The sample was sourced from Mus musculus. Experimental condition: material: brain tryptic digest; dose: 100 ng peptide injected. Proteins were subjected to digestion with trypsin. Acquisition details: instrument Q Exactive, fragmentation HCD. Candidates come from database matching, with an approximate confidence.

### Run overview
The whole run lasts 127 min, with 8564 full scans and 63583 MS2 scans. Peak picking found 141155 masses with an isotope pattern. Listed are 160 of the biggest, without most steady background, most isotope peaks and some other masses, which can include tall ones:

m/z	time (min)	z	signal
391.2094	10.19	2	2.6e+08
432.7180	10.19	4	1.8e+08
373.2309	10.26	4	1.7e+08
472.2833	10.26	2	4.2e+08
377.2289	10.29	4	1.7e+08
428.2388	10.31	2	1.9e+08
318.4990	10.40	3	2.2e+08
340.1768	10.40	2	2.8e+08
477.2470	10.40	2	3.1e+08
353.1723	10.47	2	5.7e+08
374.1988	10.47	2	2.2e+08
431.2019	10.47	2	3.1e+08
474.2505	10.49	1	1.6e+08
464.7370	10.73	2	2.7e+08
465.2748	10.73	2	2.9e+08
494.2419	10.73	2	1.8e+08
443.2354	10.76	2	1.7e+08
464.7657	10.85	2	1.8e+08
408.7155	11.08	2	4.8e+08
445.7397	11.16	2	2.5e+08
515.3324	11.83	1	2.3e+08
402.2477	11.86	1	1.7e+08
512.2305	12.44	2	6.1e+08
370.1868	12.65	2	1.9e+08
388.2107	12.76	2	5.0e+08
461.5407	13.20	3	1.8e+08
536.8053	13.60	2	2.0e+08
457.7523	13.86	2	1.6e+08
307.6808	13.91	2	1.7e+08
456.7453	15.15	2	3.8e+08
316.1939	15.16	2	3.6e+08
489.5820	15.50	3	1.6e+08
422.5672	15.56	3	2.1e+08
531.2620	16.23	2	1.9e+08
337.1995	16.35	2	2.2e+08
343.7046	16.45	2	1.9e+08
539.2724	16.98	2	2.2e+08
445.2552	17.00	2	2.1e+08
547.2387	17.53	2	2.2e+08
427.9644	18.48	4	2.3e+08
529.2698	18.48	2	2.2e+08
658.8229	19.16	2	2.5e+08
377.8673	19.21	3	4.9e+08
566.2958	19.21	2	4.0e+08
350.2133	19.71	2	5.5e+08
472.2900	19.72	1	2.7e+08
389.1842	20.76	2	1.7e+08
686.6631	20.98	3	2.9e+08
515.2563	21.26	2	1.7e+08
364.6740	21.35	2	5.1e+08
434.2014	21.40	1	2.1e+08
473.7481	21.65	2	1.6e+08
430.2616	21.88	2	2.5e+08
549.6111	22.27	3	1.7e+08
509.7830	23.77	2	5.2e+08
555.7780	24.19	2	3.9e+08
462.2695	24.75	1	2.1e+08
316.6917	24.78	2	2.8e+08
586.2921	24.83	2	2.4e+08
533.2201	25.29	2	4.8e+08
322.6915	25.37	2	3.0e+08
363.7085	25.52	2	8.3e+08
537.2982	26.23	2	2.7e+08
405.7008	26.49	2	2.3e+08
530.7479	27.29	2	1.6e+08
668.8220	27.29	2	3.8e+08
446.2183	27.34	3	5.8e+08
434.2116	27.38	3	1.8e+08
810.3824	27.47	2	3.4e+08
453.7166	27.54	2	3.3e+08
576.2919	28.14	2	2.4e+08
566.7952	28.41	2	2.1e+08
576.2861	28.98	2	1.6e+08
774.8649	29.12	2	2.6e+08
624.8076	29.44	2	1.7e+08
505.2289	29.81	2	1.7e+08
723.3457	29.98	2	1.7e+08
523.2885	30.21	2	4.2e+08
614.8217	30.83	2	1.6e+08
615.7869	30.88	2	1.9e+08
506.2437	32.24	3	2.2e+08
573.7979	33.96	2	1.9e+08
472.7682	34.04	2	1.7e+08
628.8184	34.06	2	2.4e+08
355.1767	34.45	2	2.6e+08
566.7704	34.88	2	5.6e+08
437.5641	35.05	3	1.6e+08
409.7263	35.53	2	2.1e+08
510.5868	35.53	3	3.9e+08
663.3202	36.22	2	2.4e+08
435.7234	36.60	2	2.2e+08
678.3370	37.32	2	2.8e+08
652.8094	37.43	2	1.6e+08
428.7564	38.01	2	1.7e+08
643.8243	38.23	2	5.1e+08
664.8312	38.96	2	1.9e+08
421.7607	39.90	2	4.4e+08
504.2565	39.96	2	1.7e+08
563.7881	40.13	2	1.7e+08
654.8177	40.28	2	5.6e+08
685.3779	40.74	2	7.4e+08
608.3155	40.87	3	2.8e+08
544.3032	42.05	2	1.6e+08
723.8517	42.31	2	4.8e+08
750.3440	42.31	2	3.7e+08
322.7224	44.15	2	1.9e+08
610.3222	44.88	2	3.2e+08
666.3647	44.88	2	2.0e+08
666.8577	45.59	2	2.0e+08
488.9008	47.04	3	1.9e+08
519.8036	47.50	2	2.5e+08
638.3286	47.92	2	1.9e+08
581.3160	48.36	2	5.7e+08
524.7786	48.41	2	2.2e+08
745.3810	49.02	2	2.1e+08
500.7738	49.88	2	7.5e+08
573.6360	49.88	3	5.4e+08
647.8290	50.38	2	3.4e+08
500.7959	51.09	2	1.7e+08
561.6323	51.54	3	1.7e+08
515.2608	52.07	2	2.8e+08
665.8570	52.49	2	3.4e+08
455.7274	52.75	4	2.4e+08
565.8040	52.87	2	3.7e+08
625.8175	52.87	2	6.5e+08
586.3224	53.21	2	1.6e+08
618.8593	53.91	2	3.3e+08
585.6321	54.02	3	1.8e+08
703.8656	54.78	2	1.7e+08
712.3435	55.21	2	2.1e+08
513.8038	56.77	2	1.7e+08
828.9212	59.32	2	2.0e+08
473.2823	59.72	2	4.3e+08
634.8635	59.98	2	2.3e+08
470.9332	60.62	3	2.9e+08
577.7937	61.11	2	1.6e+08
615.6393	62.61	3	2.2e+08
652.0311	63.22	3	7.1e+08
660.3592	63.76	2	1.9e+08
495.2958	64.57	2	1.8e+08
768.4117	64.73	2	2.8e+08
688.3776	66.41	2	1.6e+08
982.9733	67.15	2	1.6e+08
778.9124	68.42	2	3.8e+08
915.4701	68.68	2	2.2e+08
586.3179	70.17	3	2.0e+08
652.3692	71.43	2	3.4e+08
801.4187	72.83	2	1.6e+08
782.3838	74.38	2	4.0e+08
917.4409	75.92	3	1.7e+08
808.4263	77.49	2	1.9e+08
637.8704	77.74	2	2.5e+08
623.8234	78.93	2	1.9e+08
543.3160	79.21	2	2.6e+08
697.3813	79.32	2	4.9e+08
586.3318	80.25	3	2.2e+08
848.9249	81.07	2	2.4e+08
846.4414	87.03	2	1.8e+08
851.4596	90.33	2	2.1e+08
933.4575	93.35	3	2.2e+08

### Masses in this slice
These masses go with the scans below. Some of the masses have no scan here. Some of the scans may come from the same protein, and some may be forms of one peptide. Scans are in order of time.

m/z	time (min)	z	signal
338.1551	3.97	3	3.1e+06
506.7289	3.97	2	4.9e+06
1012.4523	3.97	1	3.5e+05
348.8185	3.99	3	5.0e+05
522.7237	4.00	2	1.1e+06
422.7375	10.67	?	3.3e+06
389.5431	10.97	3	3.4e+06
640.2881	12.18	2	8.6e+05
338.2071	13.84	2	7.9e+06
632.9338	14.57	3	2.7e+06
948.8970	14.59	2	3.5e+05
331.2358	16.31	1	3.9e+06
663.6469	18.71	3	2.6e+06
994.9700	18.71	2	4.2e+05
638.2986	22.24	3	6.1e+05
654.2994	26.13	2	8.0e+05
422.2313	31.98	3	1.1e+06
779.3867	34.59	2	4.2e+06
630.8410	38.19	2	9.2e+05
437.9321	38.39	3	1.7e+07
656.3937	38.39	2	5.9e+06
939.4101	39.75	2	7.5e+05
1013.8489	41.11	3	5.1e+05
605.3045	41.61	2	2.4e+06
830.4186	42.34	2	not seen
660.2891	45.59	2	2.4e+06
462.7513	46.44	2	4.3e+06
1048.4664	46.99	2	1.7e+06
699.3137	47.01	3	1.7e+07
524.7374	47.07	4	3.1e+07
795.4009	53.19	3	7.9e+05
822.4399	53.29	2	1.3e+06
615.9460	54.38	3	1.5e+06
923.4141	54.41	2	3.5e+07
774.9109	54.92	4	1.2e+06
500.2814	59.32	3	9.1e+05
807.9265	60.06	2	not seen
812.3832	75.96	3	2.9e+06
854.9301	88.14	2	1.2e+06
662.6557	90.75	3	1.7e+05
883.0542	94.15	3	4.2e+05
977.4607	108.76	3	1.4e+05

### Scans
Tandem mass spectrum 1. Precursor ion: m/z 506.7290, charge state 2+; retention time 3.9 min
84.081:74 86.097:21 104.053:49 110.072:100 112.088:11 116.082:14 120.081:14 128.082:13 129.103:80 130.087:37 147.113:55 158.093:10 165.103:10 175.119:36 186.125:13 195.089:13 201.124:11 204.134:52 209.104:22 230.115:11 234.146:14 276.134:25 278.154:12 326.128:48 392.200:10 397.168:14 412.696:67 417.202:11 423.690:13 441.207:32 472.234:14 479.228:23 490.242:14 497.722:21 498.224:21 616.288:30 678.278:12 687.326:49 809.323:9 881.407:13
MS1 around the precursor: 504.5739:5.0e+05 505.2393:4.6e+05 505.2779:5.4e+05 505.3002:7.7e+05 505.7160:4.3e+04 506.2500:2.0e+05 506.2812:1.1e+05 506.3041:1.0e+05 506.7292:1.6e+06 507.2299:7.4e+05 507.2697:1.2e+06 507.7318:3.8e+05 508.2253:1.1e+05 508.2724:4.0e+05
Peak assignments: y1 147.11 | y2 204.13 | y4 392.20 | y5 479.23 | y6 616.29 | y7 687.33 | y8^2 412.70 | y9 881.41 | y9^2 441.21 | b3 326.13 | b4 397.17 | b7 678.28 | b8 809.32 | y1-H2O 129.10 | y1-NH3 130.09 | y2-H2O 186.13 | precursor-H2O^2 497.72 | int(GH) 195.09 | int(HA) 209.10 | K-NH3 immonium 84.08 | M immonium 104.05 | H immonium 110.07 | precursor-H2O^2 M+1 498.22
Candidates, best first: {"MGHAHSGMGK": "99%"}

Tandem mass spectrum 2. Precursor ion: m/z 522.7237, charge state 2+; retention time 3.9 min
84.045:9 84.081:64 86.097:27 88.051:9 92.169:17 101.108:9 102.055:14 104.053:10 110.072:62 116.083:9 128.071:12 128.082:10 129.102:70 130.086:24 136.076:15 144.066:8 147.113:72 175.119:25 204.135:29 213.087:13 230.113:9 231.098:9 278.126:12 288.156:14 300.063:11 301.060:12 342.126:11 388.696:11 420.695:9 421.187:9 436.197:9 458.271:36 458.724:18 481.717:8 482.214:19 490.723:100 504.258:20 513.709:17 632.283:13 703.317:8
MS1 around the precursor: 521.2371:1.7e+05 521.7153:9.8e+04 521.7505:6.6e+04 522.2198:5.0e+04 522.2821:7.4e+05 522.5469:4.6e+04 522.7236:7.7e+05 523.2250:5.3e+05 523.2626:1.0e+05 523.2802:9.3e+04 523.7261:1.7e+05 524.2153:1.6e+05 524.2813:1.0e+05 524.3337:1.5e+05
Peak assignments: y1 147.11 | y2 204.14 | y6 632.28 | y7 703.32 | y8^2 420.70 | b3 342.13 | y1-H2O 129.10 | y1-NH3 130.09 | y8-CH4SO^2 388.70 | b3-CH4SO 278.13 | precursor-CH4SO^2 490.72 | precursor-H2O^2 513.71 | K-NH3 immonium 84.08 | K immonium 101.11 | M immonium 104.05 | H immonium 110.07
Candidates, best first: {"M[+15.9949]GHAHSGM[+15.9949]GK": "99%"}

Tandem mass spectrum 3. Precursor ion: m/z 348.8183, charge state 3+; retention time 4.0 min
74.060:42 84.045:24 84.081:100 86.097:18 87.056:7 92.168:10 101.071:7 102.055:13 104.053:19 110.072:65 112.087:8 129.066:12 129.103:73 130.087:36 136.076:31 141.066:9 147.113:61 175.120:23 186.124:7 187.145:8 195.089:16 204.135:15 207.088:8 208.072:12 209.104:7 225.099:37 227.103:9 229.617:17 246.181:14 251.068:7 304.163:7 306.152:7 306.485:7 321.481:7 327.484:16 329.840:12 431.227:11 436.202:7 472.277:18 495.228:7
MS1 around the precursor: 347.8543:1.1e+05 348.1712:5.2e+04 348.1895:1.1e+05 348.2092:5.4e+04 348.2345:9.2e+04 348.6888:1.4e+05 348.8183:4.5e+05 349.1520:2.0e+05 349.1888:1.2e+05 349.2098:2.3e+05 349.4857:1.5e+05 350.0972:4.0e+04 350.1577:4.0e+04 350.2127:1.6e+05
Peak assignments: y1 147.11 | y1^2 74.06 | y2 204.14 | y5 495.23 | b4^2 207.09 | y1-H2O 129.10 | y1-NH3 130.09 | y2-H2O 186.12 | y5-CH4SO 431.23 | b2-CH4SO 141.07 | precursor-CH4SO^3 327.48 | K-NH3 immonium 84.08 | M immonium 104.05 | H immonium 110.07
Candidates, best first: {"M[+15.9949]GHAHSGM[+15.9949]GK": "90%"}

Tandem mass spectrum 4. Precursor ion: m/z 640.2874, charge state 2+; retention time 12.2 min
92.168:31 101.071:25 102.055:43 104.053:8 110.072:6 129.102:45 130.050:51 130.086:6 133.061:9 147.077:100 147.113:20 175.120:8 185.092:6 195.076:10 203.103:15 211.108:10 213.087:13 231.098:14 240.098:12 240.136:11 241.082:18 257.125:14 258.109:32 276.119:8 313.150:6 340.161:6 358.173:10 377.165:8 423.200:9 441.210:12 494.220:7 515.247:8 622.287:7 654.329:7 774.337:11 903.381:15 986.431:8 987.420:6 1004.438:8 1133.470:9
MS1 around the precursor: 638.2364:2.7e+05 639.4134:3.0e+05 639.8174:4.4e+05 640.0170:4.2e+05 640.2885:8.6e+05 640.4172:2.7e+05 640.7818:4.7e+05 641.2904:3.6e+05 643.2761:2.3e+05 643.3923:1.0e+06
Peak assignments: y1 147.08 | y2 276.12 | y3 377.17 | b4 515.25 | b6 774.34 | b7 903.38 | b8 1004.44 | b9 1133.47 | y1-NH3 130.05 | y2-H2O 258.11 | b2-NH3 240.14 | b5-H2O^2 313.15 | b8-H2O 986.43 | b8-NH3 987.42 | int(ET-CO) 203.10 | int(ET-H2O) 213.09 | int(ET) 231.10 | Q immonium 101.07 | E immonium 102.06 | M immonium 104.05
Candidates, best first: {"KQEEQMETEQ": "99%"}

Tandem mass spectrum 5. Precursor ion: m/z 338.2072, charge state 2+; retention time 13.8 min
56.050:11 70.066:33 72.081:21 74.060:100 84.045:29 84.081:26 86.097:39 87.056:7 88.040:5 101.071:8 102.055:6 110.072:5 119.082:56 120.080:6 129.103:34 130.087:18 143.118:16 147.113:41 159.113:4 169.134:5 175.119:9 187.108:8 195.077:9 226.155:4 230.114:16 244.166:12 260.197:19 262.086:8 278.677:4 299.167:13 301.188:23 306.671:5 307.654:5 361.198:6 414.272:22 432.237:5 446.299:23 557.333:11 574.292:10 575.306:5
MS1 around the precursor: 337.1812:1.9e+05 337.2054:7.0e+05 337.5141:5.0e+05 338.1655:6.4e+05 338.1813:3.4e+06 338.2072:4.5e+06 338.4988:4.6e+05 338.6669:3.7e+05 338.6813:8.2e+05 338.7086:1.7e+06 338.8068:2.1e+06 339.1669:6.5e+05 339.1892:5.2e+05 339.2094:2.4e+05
Peak assignments: y1 147.11 | y2 260.20 | b2 187.11 | y1-H2O 129.10 | y1-NH3 130.09 | a2 159.11 | int(AGT) 230.11 | V immonium 72.08 | T immonium 74.06 | K-NH3 immonium 84.08 | L/I immonium 86.10
Candidates, best first: {"SVAGTLK": "75%"}

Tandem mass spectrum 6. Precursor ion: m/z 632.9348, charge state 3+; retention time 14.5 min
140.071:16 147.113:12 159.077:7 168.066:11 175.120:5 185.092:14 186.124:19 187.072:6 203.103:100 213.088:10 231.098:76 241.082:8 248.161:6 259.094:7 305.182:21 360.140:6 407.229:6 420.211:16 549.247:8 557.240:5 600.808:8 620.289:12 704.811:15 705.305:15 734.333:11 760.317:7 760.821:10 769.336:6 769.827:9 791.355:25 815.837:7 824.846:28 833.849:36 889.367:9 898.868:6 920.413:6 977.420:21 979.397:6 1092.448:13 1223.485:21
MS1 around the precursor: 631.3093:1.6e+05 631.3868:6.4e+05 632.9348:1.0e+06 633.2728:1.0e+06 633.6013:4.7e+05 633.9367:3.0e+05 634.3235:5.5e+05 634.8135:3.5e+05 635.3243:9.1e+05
Peak assignments: y1 147.11 | y2 248.16 | y3 305.18 | y4 420.21 | y5 549.25 | y6 620.29 | y7 734.33 | y8 791.36 | y10 977.42 | y11 1092.45 | y12 1223.49 | y14^2 704.81 | y16^2 833.85 | b2 231.10 | b3 360.14 | y15-H2O^2 760.32 | y16-H2O^2 824.85 | y17-H2O^2 889.37 | b2-H2O 213.09 | a2 203.10 | int(GT) 159.08 | int(GK) 186.12 | int(EG) 187.07 | int(EE-H2O) 241.08 | int(EE) 259.09 | y15-H2O^2 M+1 760.82
Candidates, best first: {"TEEEGKMDGEGNAEDGTK": "99%"}

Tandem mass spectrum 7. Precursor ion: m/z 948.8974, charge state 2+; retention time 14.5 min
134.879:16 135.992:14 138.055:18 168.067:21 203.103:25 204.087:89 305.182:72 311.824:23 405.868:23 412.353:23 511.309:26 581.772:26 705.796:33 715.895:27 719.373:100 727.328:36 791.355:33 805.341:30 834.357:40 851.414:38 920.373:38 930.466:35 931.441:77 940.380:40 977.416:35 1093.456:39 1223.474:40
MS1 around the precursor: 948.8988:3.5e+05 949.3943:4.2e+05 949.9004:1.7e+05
The same neutral mass as scan 6, in a different charge state and at about the same time. Recurring here: that scan's y3, y8, y10 and y12.
Peak assignments: y3 305.18 | y8 791.36 | y10 977.42 | y12 1223.47 | b7 805.34 | b8 920.37 | a2 203.10 | precursor-NH3^2 940.38
Candidates, best first: {"TEEEGKMDGEGNAEDGTK": "90%"}

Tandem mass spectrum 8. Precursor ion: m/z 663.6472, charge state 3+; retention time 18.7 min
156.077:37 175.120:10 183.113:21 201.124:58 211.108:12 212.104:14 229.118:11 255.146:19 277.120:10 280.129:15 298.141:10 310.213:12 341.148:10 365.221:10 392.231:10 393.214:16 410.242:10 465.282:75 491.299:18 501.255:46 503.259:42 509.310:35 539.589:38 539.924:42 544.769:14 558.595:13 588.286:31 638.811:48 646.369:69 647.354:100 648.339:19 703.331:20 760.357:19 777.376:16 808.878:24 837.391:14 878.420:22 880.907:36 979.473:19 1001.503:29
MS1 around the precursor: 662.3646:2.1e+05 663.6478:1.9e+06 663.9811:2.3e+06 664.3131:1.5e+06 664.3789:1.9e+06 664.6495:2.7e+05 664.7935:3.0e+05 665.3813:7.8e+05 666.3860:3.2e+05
Peak assignments: y1 175.12 | y5 503.26 | y10 1001.50 | y10^2 501.26 | y11^2 544.77 | y12^2 588.29 | y13^2 638.81 | y14^2 703.33 | y15^2 760.36 | y16^2 808.88 | y17^2 837.39 | y17^3 558.60 | y18^2 880.91 | b2 229.12 | b2-H2O 211.11 | b3-H2O 298.14 | a2 201.12 | int(PNE) 341.15
Candidates, best first: {"EVSGPNETSSPGSEKPSGSR": "99%"}

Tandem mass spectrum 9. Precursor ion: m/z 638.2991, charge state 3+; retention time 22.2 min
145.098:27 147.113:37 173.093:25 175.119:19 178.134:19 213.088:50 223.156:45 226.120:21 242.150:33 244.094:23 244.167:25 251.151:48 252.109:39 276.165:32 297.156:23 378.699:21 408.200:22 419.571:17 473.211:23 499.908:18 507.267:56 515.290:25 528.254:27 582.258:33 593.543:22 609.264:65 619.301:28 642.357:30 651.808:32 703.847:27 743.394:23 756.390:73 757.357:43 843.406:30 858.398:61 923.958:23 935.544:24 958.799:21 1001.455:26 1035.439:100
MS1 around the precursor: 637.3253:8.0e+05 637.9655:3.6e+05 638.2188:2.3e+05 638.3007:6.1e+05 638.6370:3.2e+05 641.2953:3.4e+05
Peak assignments: y1 147.11 | y2 244.17 | y5 515.29 | y8 756.39 | y8^2 378.70 | y11^2 528.25 | b2 173.09 | b7 757.36 | b8 858.40 | a2 145.10
Candidates, best first: {"TASRPEDTPDSPSGPSSPK": "90%"}

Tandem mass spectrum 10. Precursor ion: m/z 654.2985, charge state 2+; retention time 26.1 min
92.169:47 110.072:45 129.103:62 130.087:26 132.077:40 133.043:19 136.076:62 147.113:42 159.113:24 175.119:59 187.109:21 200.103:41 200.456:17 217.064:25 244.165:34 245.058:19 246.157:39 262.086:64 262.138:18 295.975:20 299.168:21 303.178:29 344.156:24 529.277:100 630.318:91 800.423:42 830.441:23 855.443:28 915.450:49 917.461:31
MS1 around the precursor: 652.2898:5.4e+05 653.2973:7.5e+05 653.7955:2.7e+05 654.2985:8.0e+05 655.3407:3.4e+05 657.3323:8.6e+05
Peak assignments: none
Candidates, best first: unidentified

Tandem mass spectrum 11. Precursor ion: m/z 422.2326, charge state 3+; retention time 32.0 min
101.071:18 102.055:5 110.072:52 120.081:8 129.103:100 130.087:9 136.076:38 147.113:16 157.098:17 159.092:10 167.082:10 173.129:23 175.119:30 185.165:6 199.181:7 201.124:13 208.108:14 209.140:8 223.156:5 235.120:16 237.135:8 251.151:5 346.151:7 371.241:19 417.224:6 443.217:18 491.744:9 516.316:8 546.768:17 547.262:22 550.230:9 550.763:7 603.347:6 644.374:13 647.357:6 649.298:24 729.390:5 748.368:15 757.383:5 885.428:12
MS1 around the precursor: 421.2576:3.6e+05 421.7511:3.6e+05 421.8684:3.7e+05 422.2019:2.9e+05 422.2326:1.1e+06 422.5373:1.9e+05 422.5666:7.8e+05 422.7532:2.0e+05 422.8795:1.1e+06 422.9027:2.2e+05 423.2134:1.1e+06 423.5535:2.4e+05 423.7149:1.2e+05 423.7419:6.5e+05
Peak assignments: y1 175.12 | y3 371.24 | b6 757.38 | b2-NH3 237.14 | a6 729.39 | H immonium 110.07 | W immonium 159.09
Candidates, best first: {"RPVSMWHPVR": "90%"}

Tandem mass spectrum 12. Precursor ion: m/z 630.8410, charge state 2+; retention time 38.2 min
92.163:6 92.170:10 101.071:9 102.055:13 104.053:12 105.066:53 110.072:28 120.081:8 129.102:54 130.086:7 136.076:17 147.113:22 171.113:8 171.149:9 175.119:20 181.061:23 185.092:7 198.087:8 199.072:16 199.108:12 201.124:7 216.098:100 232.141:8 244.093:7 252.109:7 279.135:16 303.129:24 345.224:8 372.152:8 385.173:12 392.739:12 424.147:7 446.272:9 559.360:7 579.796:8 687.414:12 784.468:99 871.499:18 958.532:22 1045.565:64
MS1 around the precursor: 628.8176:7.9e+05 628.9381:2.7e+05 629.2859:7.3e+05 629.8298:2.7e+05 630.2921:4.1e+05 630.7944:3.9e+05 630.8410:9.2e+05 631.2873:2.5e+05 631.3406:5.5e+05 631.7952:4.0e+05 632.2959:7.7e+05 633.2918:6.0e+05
Peak assignments: y1 175.12 | y2 232.14 | y3 345.22 | y4 446.27 | y5 559.36 | y7 687.41 | y8 784.47 | y8^2 392.74 | y9 871.50 | y10 958.53 | y11 1045.57 | b2 216.10 | b3 303.13 | b2-H2O 198.09 | b2-NH3 199.07 | b4-H2O 372.15 | int(LG) 171.11 | int(SP) 185.09 | Q immonium 101.07
Candidates, best first: {"SQSSSPGALTLGR": "99%"}

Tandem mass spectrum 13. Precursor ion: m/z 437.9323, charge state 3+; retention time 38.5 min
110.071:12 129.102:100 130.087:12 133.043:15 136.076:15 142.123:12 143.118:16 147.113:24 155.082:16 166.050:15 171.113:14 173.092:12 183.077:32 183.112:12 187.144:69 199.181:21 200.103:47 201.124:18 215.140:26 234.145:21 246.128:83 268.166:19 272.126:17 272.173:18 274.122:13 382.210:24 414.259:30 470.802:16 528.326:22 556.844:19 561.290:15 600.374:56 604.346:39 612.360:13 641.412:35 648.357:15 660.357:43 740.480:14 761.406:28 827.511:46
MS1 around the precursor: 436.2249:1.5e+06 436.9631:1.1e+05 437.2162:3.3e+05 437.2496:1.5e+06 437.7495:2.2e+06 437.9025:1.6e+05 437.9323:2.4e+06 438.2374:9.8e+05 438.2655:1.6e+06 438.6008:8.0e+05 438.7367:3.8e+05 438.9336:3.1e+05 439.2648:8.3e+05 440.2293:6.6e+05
Peak assignments: y2 272.17 | y4 528.33 | y5 641.41 | y6 740.48 | y7 827.51 | y7^2 414.26 | y8^2 470.80 | y10^2 556.84 | b2 200.10 | y11-NH3^2 612.36 | b2-NH3 183.08
Candidates, best first: {"AQATISVLQKPR": "99%"}

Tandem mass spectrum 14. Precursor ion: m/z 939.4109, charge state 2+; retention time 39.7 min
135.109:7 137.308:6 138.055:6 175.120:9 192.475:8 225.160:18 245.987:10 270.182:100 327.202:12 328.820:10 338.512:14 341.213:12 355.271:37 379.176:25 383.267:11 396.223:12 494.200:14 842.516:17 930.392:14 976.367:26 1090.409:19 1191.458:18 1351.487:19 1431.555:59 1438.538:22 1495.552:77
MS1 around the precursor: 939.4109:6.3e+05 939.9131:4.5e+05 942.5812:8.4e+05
Peak assignments: y1 175.12 | y8 976.37 | y9 1090.41 | y10 1191.46 | y11 1351.49 | y12 1438.54 | y13 1495.55 | b3 270.18 | b4 383.27 | a4 355.27 | precursor-H2O^2 930.39
Candidates, best first: {"VGLIGSC[+57.0215]TNSSYEDM[+31.9898]GR": "80%"}

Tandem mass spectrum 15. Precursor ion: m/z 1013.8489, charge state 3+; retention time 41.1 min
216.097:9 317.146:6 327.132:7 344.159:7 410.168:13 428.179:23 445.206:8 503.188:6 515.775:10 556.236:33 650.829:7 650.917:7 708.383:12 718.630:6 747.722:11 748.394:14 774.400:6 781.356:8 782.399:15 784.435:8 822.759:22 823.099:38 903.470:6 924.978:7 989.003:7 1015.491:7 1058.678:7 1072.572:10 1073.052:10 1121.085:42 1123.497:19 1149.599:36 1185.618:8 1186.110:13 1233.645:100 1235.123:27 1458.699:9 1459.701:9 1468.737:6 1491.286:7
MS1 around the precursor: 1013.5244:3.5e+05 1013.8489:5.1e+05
Peak assignments: y7 708.38 | y10^2 515.78 | y16^2 782.40 | y21^2 1072.57 | y22^2 1121.09 | y23^2 1149.60 | y25^2 1233.65 | b3 317.15 | b4 445.21 | b4-NH3 428.18 | b5-H2O 556.24 | b8-H2O 781.36 | b14-H2O 1458.70 | b14-NH3 1459.70 | int(SQ) 216.10
Candidates, best first: {"QTSQQ[+0.9840]PAGPPAQQRPPPQGGPPQPGPGPQR": "25%", "QTSQQPAGPPAQQRPPPQGGPPQPGPGPQR isolated at M+1": "10%"}

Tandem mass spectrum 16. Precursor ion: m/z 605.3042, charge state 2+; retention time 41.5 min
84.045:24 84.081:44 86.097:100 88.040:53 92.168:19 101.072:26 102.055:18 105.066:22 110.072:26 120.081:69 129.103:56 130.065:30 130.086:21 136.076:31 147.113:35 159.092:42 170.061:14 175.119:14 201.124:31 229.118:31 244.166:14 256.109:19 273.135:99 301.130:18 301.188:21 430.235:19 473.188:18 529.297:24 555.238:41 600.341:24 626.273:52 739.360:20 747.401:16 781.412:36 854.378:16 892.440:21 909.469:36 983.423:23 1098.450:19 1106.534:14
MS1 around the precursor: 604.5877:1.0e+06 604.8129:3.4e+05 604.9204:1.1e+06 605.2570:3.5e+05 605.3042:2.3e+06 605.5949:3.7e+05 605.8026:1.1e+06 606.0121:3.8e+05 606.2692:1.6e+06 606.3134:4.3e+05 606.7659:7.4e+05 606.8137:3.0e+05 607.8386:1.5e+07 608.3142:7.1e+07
Peak assignments: y1 147.11 | y6 781.41 | y7 909.47 | b2 301.13 | y1-H2O 129.10 | y1-NH3 130.09 | y5-H2O 600.34 | y7-NH3 892.44 | a2 273.14 | E-H2O immonium 84.05 | K-NH3 immonium 84.08 | L/I immonium 86.10 | Q immonium 101.07 | E immonium 102.06 | Y immonium 136.08 | W immonium 159.09
Candidates, best first: {"NWQYQETIK": "90%"}

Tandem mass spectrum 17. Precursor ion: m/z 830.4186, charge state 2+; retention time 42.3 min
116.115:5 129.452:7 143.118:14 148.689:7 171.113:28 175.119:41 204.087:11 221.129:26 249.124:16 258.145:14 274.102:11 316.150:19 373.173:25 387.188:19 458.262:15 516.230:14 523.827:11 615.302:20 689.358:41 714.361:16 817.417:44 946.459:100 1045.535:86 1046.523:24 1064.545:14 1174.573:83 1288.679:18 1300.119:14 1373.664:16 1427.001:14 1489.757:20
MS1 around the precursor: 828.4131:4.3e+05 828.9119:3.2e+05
Peak assignments: y1 175.12 | y6 689.36 | y7 817.42 | y8 946.46 | y9 1045.54 | y10 1174.57 | b2 171.11 | b3 258.15 | b4 373.17 | b6 615.30 | b7 714.36 | a2 143.12 | int(ASD) 274.10 | int(SDL) 316.15 | int(ASDL) 387.19
Candidates, best first: {"VASDLEVEQNTEAVR": "99%"}

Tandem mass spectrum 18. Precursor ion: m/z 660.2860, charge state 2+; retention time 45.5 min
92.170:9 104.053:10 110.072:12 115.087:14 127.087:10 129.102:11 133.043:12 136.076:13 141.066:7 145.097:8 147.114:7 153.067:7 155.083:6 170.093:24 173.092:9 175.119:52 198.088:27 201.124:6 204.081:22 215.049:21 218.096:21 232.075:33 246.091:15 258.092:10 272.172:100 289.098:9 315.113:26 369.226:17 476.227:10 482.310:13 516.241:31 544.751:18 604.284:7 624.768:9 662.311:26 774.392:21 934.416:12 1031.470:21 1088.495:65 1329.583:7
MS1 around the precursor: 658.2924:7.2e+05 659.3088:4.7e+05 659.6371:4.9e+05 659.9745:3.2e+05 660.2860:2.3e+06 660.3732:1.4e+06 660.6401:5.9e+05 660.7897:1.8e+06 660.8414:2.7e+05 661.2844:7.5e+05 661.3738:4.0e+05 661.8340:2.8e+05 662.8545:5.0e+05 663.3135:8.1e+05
Peak assignments: y1 175.12 | y3 476.23 | y4 604.28 | y6 774.39 | y7 934.42 | y8 1031.47 | y8^2 516.24 | y9 1088.50 | y9^2 544.75 | y10^2 624.77 | b2 232.08 | b3 289.10 | a2 204.08 | int(GP-CO) 127.09 | int(GP) 155.08 | int(PC[+57.0215]) 258.09 | int(C[+57.0215]GP) 315.11 | C(cam) immonium 133.04
Candidates, best first: {"AC[+57.0215]GPC[+57.0215]IGQWDR": "99%"}

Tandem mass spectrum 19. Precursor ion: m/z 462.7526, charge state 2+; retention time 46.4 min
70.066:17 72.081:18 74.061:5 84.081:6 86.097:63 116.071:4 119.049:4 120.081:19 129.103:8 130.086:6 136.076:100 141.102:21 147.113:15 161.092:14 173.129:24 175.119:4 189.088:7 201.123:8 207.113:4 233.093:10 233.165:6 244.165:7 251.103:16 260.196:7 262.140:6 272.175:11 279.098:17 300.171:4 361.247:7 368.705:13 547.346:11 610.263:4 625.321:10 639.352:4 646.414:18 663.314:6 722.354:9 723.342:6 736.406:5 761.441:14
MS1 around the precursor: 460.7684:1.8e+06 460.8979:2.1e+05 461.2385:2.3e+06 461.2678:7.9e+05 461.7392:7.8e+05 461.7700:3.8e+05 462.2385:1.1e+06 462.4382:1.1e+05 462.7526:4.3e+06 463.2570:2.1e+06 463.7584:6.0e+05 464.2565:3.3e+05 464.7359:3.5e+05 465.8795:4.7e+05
Peak assignments: y1 147.11 | y2 260.20 | y3 361.25 | y5 547.35 | y6 646.41 | y7 761.44 | b2 279.10 | y1-H2O 129.10 | y1-NH3 130.09 | a2 251.10 | int(VT-CO) 173.13 | int(VT) 201.12 | V immonium 72.08 | T immonium 74.06 | K-NH3 immonium 84.08 | L/I immonium 86.10 | Y immonium 136.08
Candidates, best first: {"YDVSVTLK": "90%"}

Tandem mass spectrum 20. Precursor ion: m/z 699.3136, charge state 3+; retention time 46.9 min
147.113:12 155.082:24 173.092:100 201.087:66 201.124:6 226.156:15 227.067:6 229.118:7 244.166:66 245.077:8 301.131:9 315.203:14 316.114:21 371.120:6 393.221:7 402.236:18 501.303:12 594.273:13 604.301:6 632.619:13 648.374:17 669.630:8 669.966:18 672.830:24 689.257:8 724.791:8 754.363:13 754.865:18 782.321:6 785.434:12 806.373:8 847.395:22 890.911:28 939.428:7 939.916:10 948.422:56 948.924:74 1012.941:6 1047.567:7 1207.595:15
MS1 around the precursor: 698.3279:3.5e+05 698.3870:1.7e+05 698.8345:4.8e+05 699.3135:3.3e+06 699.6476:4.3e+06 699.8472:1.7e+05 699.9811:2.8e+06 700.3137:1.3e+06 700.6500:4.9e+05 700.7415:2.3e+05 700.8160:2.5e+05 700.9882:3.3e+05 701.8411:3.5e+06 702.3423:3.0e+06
Peak assignments: y1 147.11 | y2 244.17 | y3 315.20 | y4 402.24 | y5 501.30 | y6 648.37 | y7 785.43 | y7^2 393.22 | y9 1047.57 | y10 1207.60 | y10^2 604.30 | y11^2 672.83 | y12^2 754.36 | y14^2 847.40 | y15^2 890.91 | y15^3 594.27 | y16^2 948.42 | y16^3 632.62 | y17^2 1012.94 | b2 201.09 | b3 316.11 | y2-H2O 226.16 | y16-H2O^2 939.43 | y16-NH3^2 939.92 | a2 173.09 | int(ED-H2O) 227.07 | int(ED) 245.08 | int(YH) 301.13 | y12^2 M+1 754.87 | y16^2 M+1 948.92
Candidates, best first: {"AEDSGEYHC[+57.0215]VYHFVSAPK": "99%"}

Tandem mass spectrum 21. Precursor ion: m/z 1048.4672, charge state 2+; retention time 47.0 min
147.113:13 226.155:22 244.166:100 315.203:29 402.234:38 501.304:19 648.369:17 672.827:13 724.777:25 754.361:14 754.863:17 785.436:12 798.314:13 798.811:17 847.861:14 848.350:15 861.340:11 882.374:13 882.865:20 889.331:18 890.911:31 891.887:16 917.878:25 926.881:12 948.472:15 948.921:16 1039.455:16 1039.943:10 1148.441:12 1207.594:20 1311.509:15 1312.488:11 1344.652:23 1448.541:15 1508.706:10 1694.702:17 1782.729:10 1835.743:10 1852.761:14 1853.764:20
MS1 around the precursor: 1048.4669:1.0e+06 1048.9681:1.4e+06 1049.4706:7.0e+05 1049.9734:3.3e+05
Same neutral mass as scan 20, at another charge and at about the same time. Recurring here: that scan's y4, y5, y6, y7, y10, y11^2, y12^2 and y15^2.
Peak assignments: y1 147.11 | y2 244.17 | y3 315.20 | y4 402.23 | y5 501.30 | y6 648.37 | y7 785.44 | y10 1207.59 | y11 1344.65 | y11^2 672.83 | y12^2 754.36 | y15^2 890.91 | b8 889.33 | b10 1148.44 | b12 1448.54 | b12^2 724.78 | b13^2 798.31 | b14 1694.70 | b16 1852.76 | b16^2 926.88 | y2-H2O 226.16 | b16-H2O^2 917.88 | a8 861.34 | precursor-H2O^2 1039.46 | precursor-NH3^2 1039.94 | y12^2 M+1 754.86 | b13^2 M+1 798.81 | b16 M+1 1853.76
Candidates, best first: {"AEDSGEYHC[+57.0215]VYHFVSAPK": "99%"}

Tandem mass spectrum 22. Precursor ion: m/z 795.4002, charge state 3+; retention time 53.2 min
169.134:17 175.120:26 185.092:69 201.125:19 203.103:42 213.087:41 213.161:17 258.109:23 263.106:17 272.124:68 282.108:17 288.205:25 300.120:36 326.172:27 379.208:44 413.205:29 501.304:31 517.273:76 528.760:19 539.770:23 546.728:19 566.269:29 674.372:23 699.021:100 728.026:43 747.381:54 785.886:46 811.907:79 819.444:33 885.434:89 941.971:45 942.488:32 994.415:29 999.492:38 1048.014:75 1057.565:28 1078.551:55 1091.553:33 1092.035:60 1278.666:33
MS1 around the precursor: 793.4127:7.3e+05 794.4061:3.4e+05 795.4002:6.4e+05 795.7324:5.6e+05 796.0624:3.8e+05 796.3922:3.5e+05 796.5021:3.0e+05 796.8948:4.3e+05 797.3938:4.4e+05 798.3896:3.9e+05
Peak assignments: y1 175.12 | y5 517.27 | y8 819.44 | y11 1078.55 | y11^2 539.77 | y13 1278.67 | y15^2 747.38 | y16^2 811.91 | y17^2 885.43 | y18^2 941.97 | y19^2 999.49 | y20^2 1048.01 | y21^2 1091.55 | y21^3 728.03 | b2 203.10 | b2-H2O 185.09 | b3-H2O 272.12 | int(SL) 201.13 | int(PD) 213.09 | int(SPD-H2O) 282.11 | int(SPD) 300.12 | int(PDL) 326.17 | int(SPDL) 413.21
Candidates, best first: {"TTSPDLFESQSLTSASSKPSSAR": "99%"}

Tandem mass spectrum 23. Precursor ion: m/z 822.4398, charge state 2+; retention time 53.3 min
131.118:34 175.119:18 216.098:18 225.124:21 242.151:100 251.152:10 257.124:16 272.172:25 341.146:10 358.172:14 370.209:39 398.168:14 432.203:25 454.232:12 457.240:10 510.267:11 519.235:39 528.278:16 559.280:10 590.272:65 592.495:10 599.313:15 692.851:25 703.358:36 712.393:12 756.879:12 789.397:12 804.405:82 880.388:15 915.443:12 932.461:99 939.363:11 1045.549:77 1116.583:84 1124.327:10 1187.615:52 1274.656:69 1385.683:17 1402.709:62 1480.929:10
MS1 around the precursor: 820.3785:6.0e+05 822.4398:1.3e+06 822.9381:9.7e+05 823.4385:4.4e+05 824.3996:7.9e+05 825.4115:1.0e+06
Peak assignments: y1 175.12 | y2 272.17 | y3 432.20 | y4 519.24 | y5 590.27 | y6 703.36 | y7 804.41 | y8 932.46 | y9 1045.55 | y10 1116.58 | y11 1187.62 | y12 1274.66 | y13 1402.71 | b2 242.15 | b3 370.21 | b4 457.24 | b5 528.28 | b6 599.31 | b7 712.39 | y8-NH3 915.44 | y13-NH3 1385.68 | y13-H2O^2 692.85 | y14-H2O^2 756.88 | b2-NH3 225.12 | b5-H2O 510.27 | int(QS) 216.10 | int(QQ) 257.12 | int(QSAA) 358.17
Candidates, best first: {"LQQSAALQTLASC[+57.0215]PR": "99%"}

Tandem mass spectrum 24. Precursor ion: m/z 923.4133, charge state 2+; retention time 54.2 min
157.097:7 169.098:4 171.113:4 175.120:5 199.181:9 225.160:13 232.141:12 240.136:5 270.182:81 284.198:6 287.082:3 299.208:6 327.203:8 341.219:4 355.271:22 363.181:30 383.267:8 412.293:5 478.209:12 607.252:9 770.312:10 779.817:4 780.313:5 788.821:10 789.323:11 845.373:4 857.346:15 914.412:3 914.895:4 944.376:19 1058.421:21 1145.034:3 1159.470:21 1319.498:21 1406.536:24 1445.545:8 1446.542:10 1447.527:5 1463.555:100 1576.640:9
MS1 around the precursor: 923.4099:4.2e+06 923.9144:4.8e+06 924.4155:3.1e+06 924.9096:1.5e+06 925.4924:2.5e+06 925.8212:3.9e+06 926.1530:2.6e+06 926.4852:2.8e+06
Peak assignments: y1 175.12 | y2 232.14 | y3 363.18 | y4 478.21 | y5 607.25 | y6 770.31 | y7 857.35 | y8 944.38 | y9 1058.42 | y10 1159.47 | y11 1319.50 | y12 1406.54 | y13 1463.56 | y14 1576.64 | y14^2 788.82 | y15^2 845.37 | b2 157.10 | b3 270.18 | b4 383.27 | y13-H2O 1445.55 | y13-NH3 1446.54 | y14-H2O^2 779.82 | y14-NH3^2 780.31 | a4 355.27 | precursor-H2O^2 914.41 | precursor-NH3^2 914.90 | int(GL) 171.11 | int(GLI) 284.20 | int(GLIG) 341.22 | y14^2 M+1 789.32
Candidates, best first: {"VGLIGSC[+57.0215]TNSSYEDMGR": "99%"}

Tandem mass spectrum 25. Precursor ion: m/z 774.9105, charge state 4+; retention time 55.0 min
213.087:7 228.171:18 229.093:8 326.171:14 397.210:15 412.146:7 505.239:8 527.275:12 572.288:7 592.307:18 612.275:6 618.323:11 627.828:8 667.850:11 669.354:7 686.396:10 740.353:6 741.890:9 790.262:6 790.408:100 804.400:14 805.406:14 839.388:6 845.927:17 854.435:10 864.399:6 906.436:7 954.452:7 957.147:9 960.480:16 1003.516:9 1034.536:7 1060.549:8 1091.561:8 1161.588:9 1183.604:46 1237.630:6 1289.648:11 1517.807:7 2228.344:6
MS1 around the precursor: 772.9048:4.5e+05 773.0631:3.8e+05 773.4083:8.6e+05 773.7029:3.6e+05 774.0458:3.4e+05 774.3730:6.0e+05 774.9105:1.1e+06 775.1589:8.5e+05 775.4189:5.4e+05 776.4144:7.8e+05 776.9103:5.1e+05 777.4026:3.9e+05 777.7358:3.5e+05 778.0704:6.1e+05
Peak assignments: y6 686.40 | y11 1183.60 | y11^2 592.31 | y12^2 627.83 | y14^2 741.89 | y15^2 790.41 | y15^3 527.28 | y16^2 854.44 | b2 228.17 | b11 1091.56 | y12-NH3 1237.63 | y16-NH3^2 845.93 | b23-NH3^2 1161.59 | int(PD) 213.09 | int(PDL) 326.17 | int(PDLA) 397.21
Candidates, best first: {"VKPPPSPTTEGPSLQPDLAPEEAAGTQRPK isolated at M+1": "70%", "VKPPPSPTTEGPSLQ[+0.9840]PDLAPEEAAGTQRPK": "15%"}
Either deamidation, or the instrument picked a heavier isotope.

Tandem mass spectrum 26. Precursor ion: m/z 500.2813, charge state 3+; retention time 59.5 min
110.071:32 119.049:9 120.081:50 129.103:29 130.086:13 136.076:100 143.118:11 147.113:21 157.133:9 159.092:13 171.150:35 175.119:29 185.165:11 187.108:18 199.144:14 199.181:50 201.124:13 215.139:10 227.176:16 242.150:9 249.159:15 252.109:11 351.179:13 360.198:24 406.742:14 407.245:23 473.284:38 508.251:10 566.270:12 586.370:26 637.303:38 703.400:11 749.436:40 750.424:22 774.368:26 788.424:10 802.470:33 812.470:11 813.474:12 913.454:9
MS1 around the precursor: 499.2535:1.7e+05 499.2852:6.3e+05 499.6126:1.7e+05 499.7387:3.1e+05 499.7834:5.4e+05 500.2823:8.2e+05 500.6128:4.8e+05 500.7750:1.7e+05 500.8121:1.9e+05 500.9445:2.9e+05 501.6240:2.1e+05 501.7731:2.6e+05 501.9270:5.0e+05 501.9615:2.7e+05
Peak assignments: y1 175.12 | y3 360.20 | y4 473.28 | y5 586.37 | y6 749.44 | b2 252.11 | b3 351.18 | b5 566.27 | b6 637.30 | b8 913.45 | int(VS) 187.11 | int(LL-CO) 199.18 | int(LL) 227.18 | H immonium 110.07 | Y immonium 136.08
Candidates, best first: {"NHVSQAIYLLANR": "99%"}

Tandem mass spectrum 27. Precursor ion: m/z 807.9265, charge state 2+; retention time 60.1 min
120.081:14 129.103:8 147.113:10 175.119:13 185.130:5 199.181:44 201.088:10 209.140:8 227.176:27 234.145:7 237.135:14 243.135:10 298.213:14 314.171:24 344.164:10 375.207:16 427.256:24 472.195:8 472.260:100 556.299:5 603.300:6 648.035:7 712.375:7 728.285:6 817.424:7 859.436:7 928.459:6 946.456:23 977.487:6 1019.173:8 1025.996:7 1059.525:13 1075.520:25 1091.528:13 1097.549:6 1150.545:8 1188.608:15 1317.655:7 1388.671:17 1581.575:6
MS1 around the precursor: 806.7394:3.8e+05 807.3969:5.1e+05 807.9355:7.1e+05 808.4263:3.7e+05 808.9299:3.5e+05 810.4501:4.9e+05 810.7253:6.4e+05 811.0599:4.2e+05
Peak assignments: y1 147.11 | y3 375.21 | y4 472.26 | y9 859.44 | y10 946.46 | y11 1075.52 | y12 1188.61 | y13 1317.66 | y14 1388.67 | b2 227.18 | b3 298.21 | b4 427.26 | y1-H2O 129.10 | y10-H2O 928.46 | a2 199.18 | int(IA) 185.13 | int(AE) 201.09 | int(EL) 243.14 | int(IAE) 314.17
Candidates, best first: {"IIAELESGGSSVPPMK": "99%"}

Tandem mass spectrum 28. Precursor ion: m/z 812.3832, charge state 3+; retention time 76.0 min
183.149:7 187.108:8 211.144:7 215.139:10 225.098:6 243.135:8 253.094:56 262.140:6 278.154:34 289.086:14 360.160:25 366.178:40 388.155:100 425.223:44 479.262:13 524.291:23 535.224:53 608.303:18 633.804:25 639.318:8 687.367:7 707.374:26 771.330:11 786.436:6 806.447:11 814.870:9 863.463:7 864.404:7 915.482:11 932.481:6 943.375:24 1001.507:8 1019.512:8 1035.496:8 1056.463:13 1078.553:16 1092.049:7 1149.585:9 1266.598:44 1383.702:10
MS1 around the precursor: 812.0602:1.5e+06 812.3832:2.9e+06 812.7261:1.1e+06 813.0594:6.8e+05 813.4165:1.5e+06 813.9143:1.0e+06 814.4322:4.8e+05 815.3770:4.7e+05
Peak assignments: y2 262.14 | y6 771.33 | y8 943.38 | y9 1056.46 | y11 1266.60 | y11^2 633.80 | y15^2 814.87 | y16^2 864.40 | b2 253.09 | b3 366.18 | b4 479.26 | b5 608.30 | b6 707.37 | b7 806.45 | b8 863.46 | b9-H2O 932.48 | b10-H2O 1019.51 | a2 225.10 | int(PL-CO) 183.15 | int(PL) 211.14 | int(IE-CO) 215.14 | int(IE) 243.14
Candidates, best first: {"DHIIEVVGSSMPLIGDHQDEDK isolated at M+1": "90%"}

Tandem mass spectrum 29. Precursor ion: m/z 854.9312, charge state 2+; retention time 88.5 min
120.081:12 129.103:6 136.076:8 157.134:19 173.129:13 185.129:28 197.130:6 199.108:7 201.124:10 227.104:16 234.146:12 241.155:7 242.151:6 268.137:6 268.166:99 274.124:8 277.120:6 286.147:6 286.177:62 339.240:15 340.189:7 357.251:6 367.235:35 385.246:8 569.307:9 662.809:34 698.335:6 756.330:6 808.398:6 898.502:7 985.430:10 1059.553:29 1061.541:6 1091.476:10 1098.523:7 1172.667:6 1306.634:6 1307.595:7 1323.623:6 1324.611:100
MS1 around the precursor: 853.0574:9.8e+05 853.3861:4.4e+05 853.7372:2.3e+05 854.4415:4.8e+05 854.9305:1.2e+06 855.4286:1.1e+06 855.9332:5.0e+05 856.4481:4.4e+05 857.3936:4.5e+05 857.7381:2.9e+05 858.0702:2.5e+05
Peak assignments: y2 234.15 | y6 756.33 | y8 985.43 | y9 1098.52 | y11 1324.61 | y11^2 662.81 | b2 185.13 | b3 286.18 | b4 385.25 | y1-H2O 129.10 | y11-NH3 1307.60 | b3-H2O 268.17 | b4-H2O 367.24 | a2 157.13 | a4 357.25 | int(TV-CO) 173.13 | int(VP) 197.13 | int(PE-CO) 199.11 | int(TV) 201.12 | int(PE) 227.10 | int(PEL) 340.19 | int(PELTQQ[+0.9840]) 698.34 | F immonium 120.08
Candidates, best first: {"ALTVPELTQQ[+0.9840]MFDSK": "85%", "ALTVPELTQ[+0.9840]QMFDSK": "5%"}
Too few site-determining ions to place the modification firmly.

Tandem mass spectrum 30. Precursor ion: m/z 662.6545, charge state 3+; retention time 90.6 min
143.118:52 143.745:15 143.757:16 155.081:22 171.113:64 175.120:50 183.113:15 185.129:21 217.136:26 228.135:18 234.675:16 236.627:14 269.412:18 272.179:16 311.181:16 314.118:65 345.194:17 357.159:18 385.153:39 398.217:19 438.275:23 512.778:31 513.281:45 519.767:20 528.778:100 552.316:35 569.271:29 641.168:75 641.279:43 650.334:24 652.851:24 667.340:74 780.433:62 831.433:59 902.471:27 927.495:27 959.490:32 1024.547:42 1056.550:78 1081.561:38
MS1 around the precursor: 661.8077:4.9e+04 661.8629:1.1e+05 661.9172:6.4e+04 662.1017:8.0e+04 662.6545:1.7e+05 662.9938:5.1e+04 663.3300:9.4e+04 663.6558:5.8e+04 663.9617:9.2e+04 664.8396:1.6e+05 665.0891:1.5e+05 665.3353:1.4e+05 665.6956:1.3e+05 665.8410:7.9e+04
Peak assignments: y1 175.12 | y8 831.43 | y9 902.47 | y10 959.49 | y11 1056.55 | y11^2 528.78 | b3 314.12 | b4 385.15 | b6 569.27 | y11-H2O^2 519.77 | a4 357.16
Candidates, best first: {"C[+39.9949]IGAIAMTEPGAGSDLQGVR": "40%"}

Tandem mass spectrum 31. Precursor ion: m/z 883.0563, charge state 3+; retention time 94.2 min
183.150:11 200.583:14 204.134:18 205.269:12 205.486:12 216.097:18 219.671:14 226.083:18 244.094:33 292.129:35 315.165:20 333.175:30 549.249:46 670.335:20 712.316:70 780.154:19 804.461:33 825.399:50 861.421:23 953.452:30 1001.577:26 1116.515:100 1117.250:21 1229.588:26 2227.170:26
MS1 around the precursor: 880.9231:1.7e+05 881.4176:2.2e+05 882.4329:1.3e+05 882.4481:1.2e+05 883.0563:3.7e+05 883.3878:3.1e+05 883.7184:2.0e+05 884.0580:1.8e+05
Peak assignments: y2 204.13 | y3 333.18 | y5 549.25 | y6 712.32 | y7 825.40 | y8 953.45 | y9 1116.52 | y10 1229.59 | b2 244.09 | y3-H2O 315.17 | b2-H2O 226.08 | a2 216.10 | int(YQ) 292.13
Candidates, best first: {"NESC[+57.0215]SVNYTTDFIYQLYSEEGK": "90%"}

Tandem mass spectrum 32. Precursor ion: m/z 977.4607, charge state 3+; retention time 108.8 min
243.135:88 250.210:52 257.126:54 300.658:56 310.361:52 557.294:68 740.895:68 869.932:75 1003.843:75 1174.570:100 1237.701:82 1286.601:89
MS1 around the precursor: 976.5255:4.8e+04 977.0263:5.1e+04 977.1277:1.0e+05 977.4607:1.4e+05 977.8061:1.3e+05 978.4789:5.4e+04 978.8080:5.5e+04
Peak assignments: none
Candidates, best first: unknown

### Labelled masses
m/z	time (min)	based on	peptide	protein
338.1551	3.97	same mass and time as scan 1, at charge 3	MGHAHSGMGK	Syn1
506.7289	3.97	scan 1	MGHAHSGMGK	Syn1
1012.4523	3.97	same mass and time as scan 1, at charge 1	MGHAHSGMGK	Syn1
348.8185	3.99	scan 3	M[+15.9949]GHAHSGM[+15.9949]GK	Syn1
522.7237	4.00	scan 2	M[+15.9949]GHAHSGM[+15.9949]GK	Syn1
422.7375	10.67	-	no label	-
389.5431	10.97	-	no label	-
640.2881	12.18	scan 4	KQEEQMETEQ	Psip1
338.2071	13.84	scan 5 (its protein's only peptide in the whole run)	SVAGTLK (uncertain)	Sun1, if the peptide is right (rests on one peptide)
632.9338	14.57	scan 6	TEEEGKMDGEGNAEDGTK	Scn2b
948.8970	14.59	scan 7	TEEEGKMDGEGNAEDGTK	Scn2b
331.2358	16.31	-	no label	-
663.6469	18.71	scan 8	EVSGPNETSSPGSEKPSGSR	Srcin1
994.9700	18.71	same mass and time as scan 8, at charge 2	EVSGPNETSSPGSEKPSGSR	Srcin1
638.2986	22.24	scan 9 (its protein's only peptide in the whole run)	TASRPEDTPDSPSGPSSPK	Carmil1 (rests on one peptide)
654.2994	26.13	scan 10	no label	-
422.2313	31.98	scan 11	RPVSMWHPVR	Syt12
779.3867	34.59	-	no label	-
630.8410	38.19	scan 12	SQSSSPGALTLGR	Syn1
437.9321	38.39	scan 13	AQATISVLQKPR	Nptn
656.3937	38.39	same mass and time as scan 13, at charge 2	AQATISVLQKPR	Nptn
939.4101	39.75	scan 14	VGLIGSC[+57.0215]TNSSYEDM[+31.9898]GR (uncertain)	Aco2, if the peptide is right
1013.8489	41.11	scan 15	QTSQQ[+0.9840]PAGPPAQQRPPPQGGPPQPGPGPQR (only a guess)	Syn1, if the peptide is right
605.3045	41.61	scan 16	NWQYQETIK	Psmd6
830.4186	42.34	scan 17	VASDLEVEQNTEAVR	Anln
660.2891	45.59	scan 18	AC[+57.0215]GPC[+57.0215]IGQWDR	Aco2
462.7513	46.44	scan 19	YDVSVTLK	Scn2b
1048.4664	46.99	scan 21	AEDSGEYHC[+57.0215]VYHFVSAPK	Nptn
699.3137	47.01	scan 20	AEDSGEYHC[+57.0215]VYHFVSAPK	Nptn
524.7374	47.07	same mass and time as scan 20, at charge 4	AEDSGEYHC[+57.0215]VYHFVSAPK	Nptn
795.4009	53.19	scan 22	TTSPDLFESQSLTSASSKPSSAR	Epn2
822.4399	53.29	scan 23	LQQSAALQTLASC[+57.0215]PR	Rabggta
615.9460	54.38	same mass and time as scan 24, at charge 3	VGLIGSC[+57.0215]TNSSYEDMGR	Aco2
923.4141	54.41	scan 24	VGLIGSC[+57.0215]TNSSYEDMGR	Aco2
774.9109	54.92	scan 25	VKPPPSPTTEGPSLQPDLAPEEAAGTQRPK isolated at M+1 (uncertain)	Pakap
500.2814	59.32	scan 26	NHVSQAIYLLANR	Rogdi
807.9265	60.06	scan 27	IIAELESGGSSVPPMK	Srcin1
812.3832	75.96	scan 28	DHIIEVVGSSMPLIGDHQDEDK isolated at M+1	Syn1
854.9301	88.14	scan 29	ALTVPELTQQ[+0.9840]MFDSK (site uncertain)	Tubb2a (or a close relative)
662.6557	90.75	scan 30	C[+39.9949]IGAIAMTEPGAGSDLQGVR (only a guess)	Acadl, if the peptide is right
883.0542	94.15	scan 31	NESC[+57.0215]SVNYTTDFIYQLYSEEGK	Pfkp
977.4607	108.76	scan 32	no label	-

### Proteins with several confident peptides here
- Scans 1, 2, 3, 12 and 28: 3 peptides of Synapsin-1 (Syn1, O88935). These scans cover residues 270-279, 382-403 and 434-446 of its 706 residues. Scan 15 may belong here too.
- Scans 6, 7 and 19: 2 peptides of Sodium channel regulatory subunit beta-2 (Scn2b, Q56A07). These scans cover residues 108-115 and 198-215 of its 215 residues.
- Scans 8 and 27: 2 peptides of SRC kinase signaling inhibitor 1 (Srcin1, Q9QWI6). These scans cover residues 1152-1167 and 1213-1232 of its 1250 residues.
- Scans 13, 20 and 21: 2 peptides of Neuroplastin (Nptn, P97300). These scans cover residues 138-149 and 209-226 of its 397 residues.
- Scans 18 and 24: 2 peptides of Aconitate hydratase, mitochondrial (Aco2, Q99KI0). These scans cover residues 379-395 and 447-457 of its 780 residues. Scan 14 may belong here too.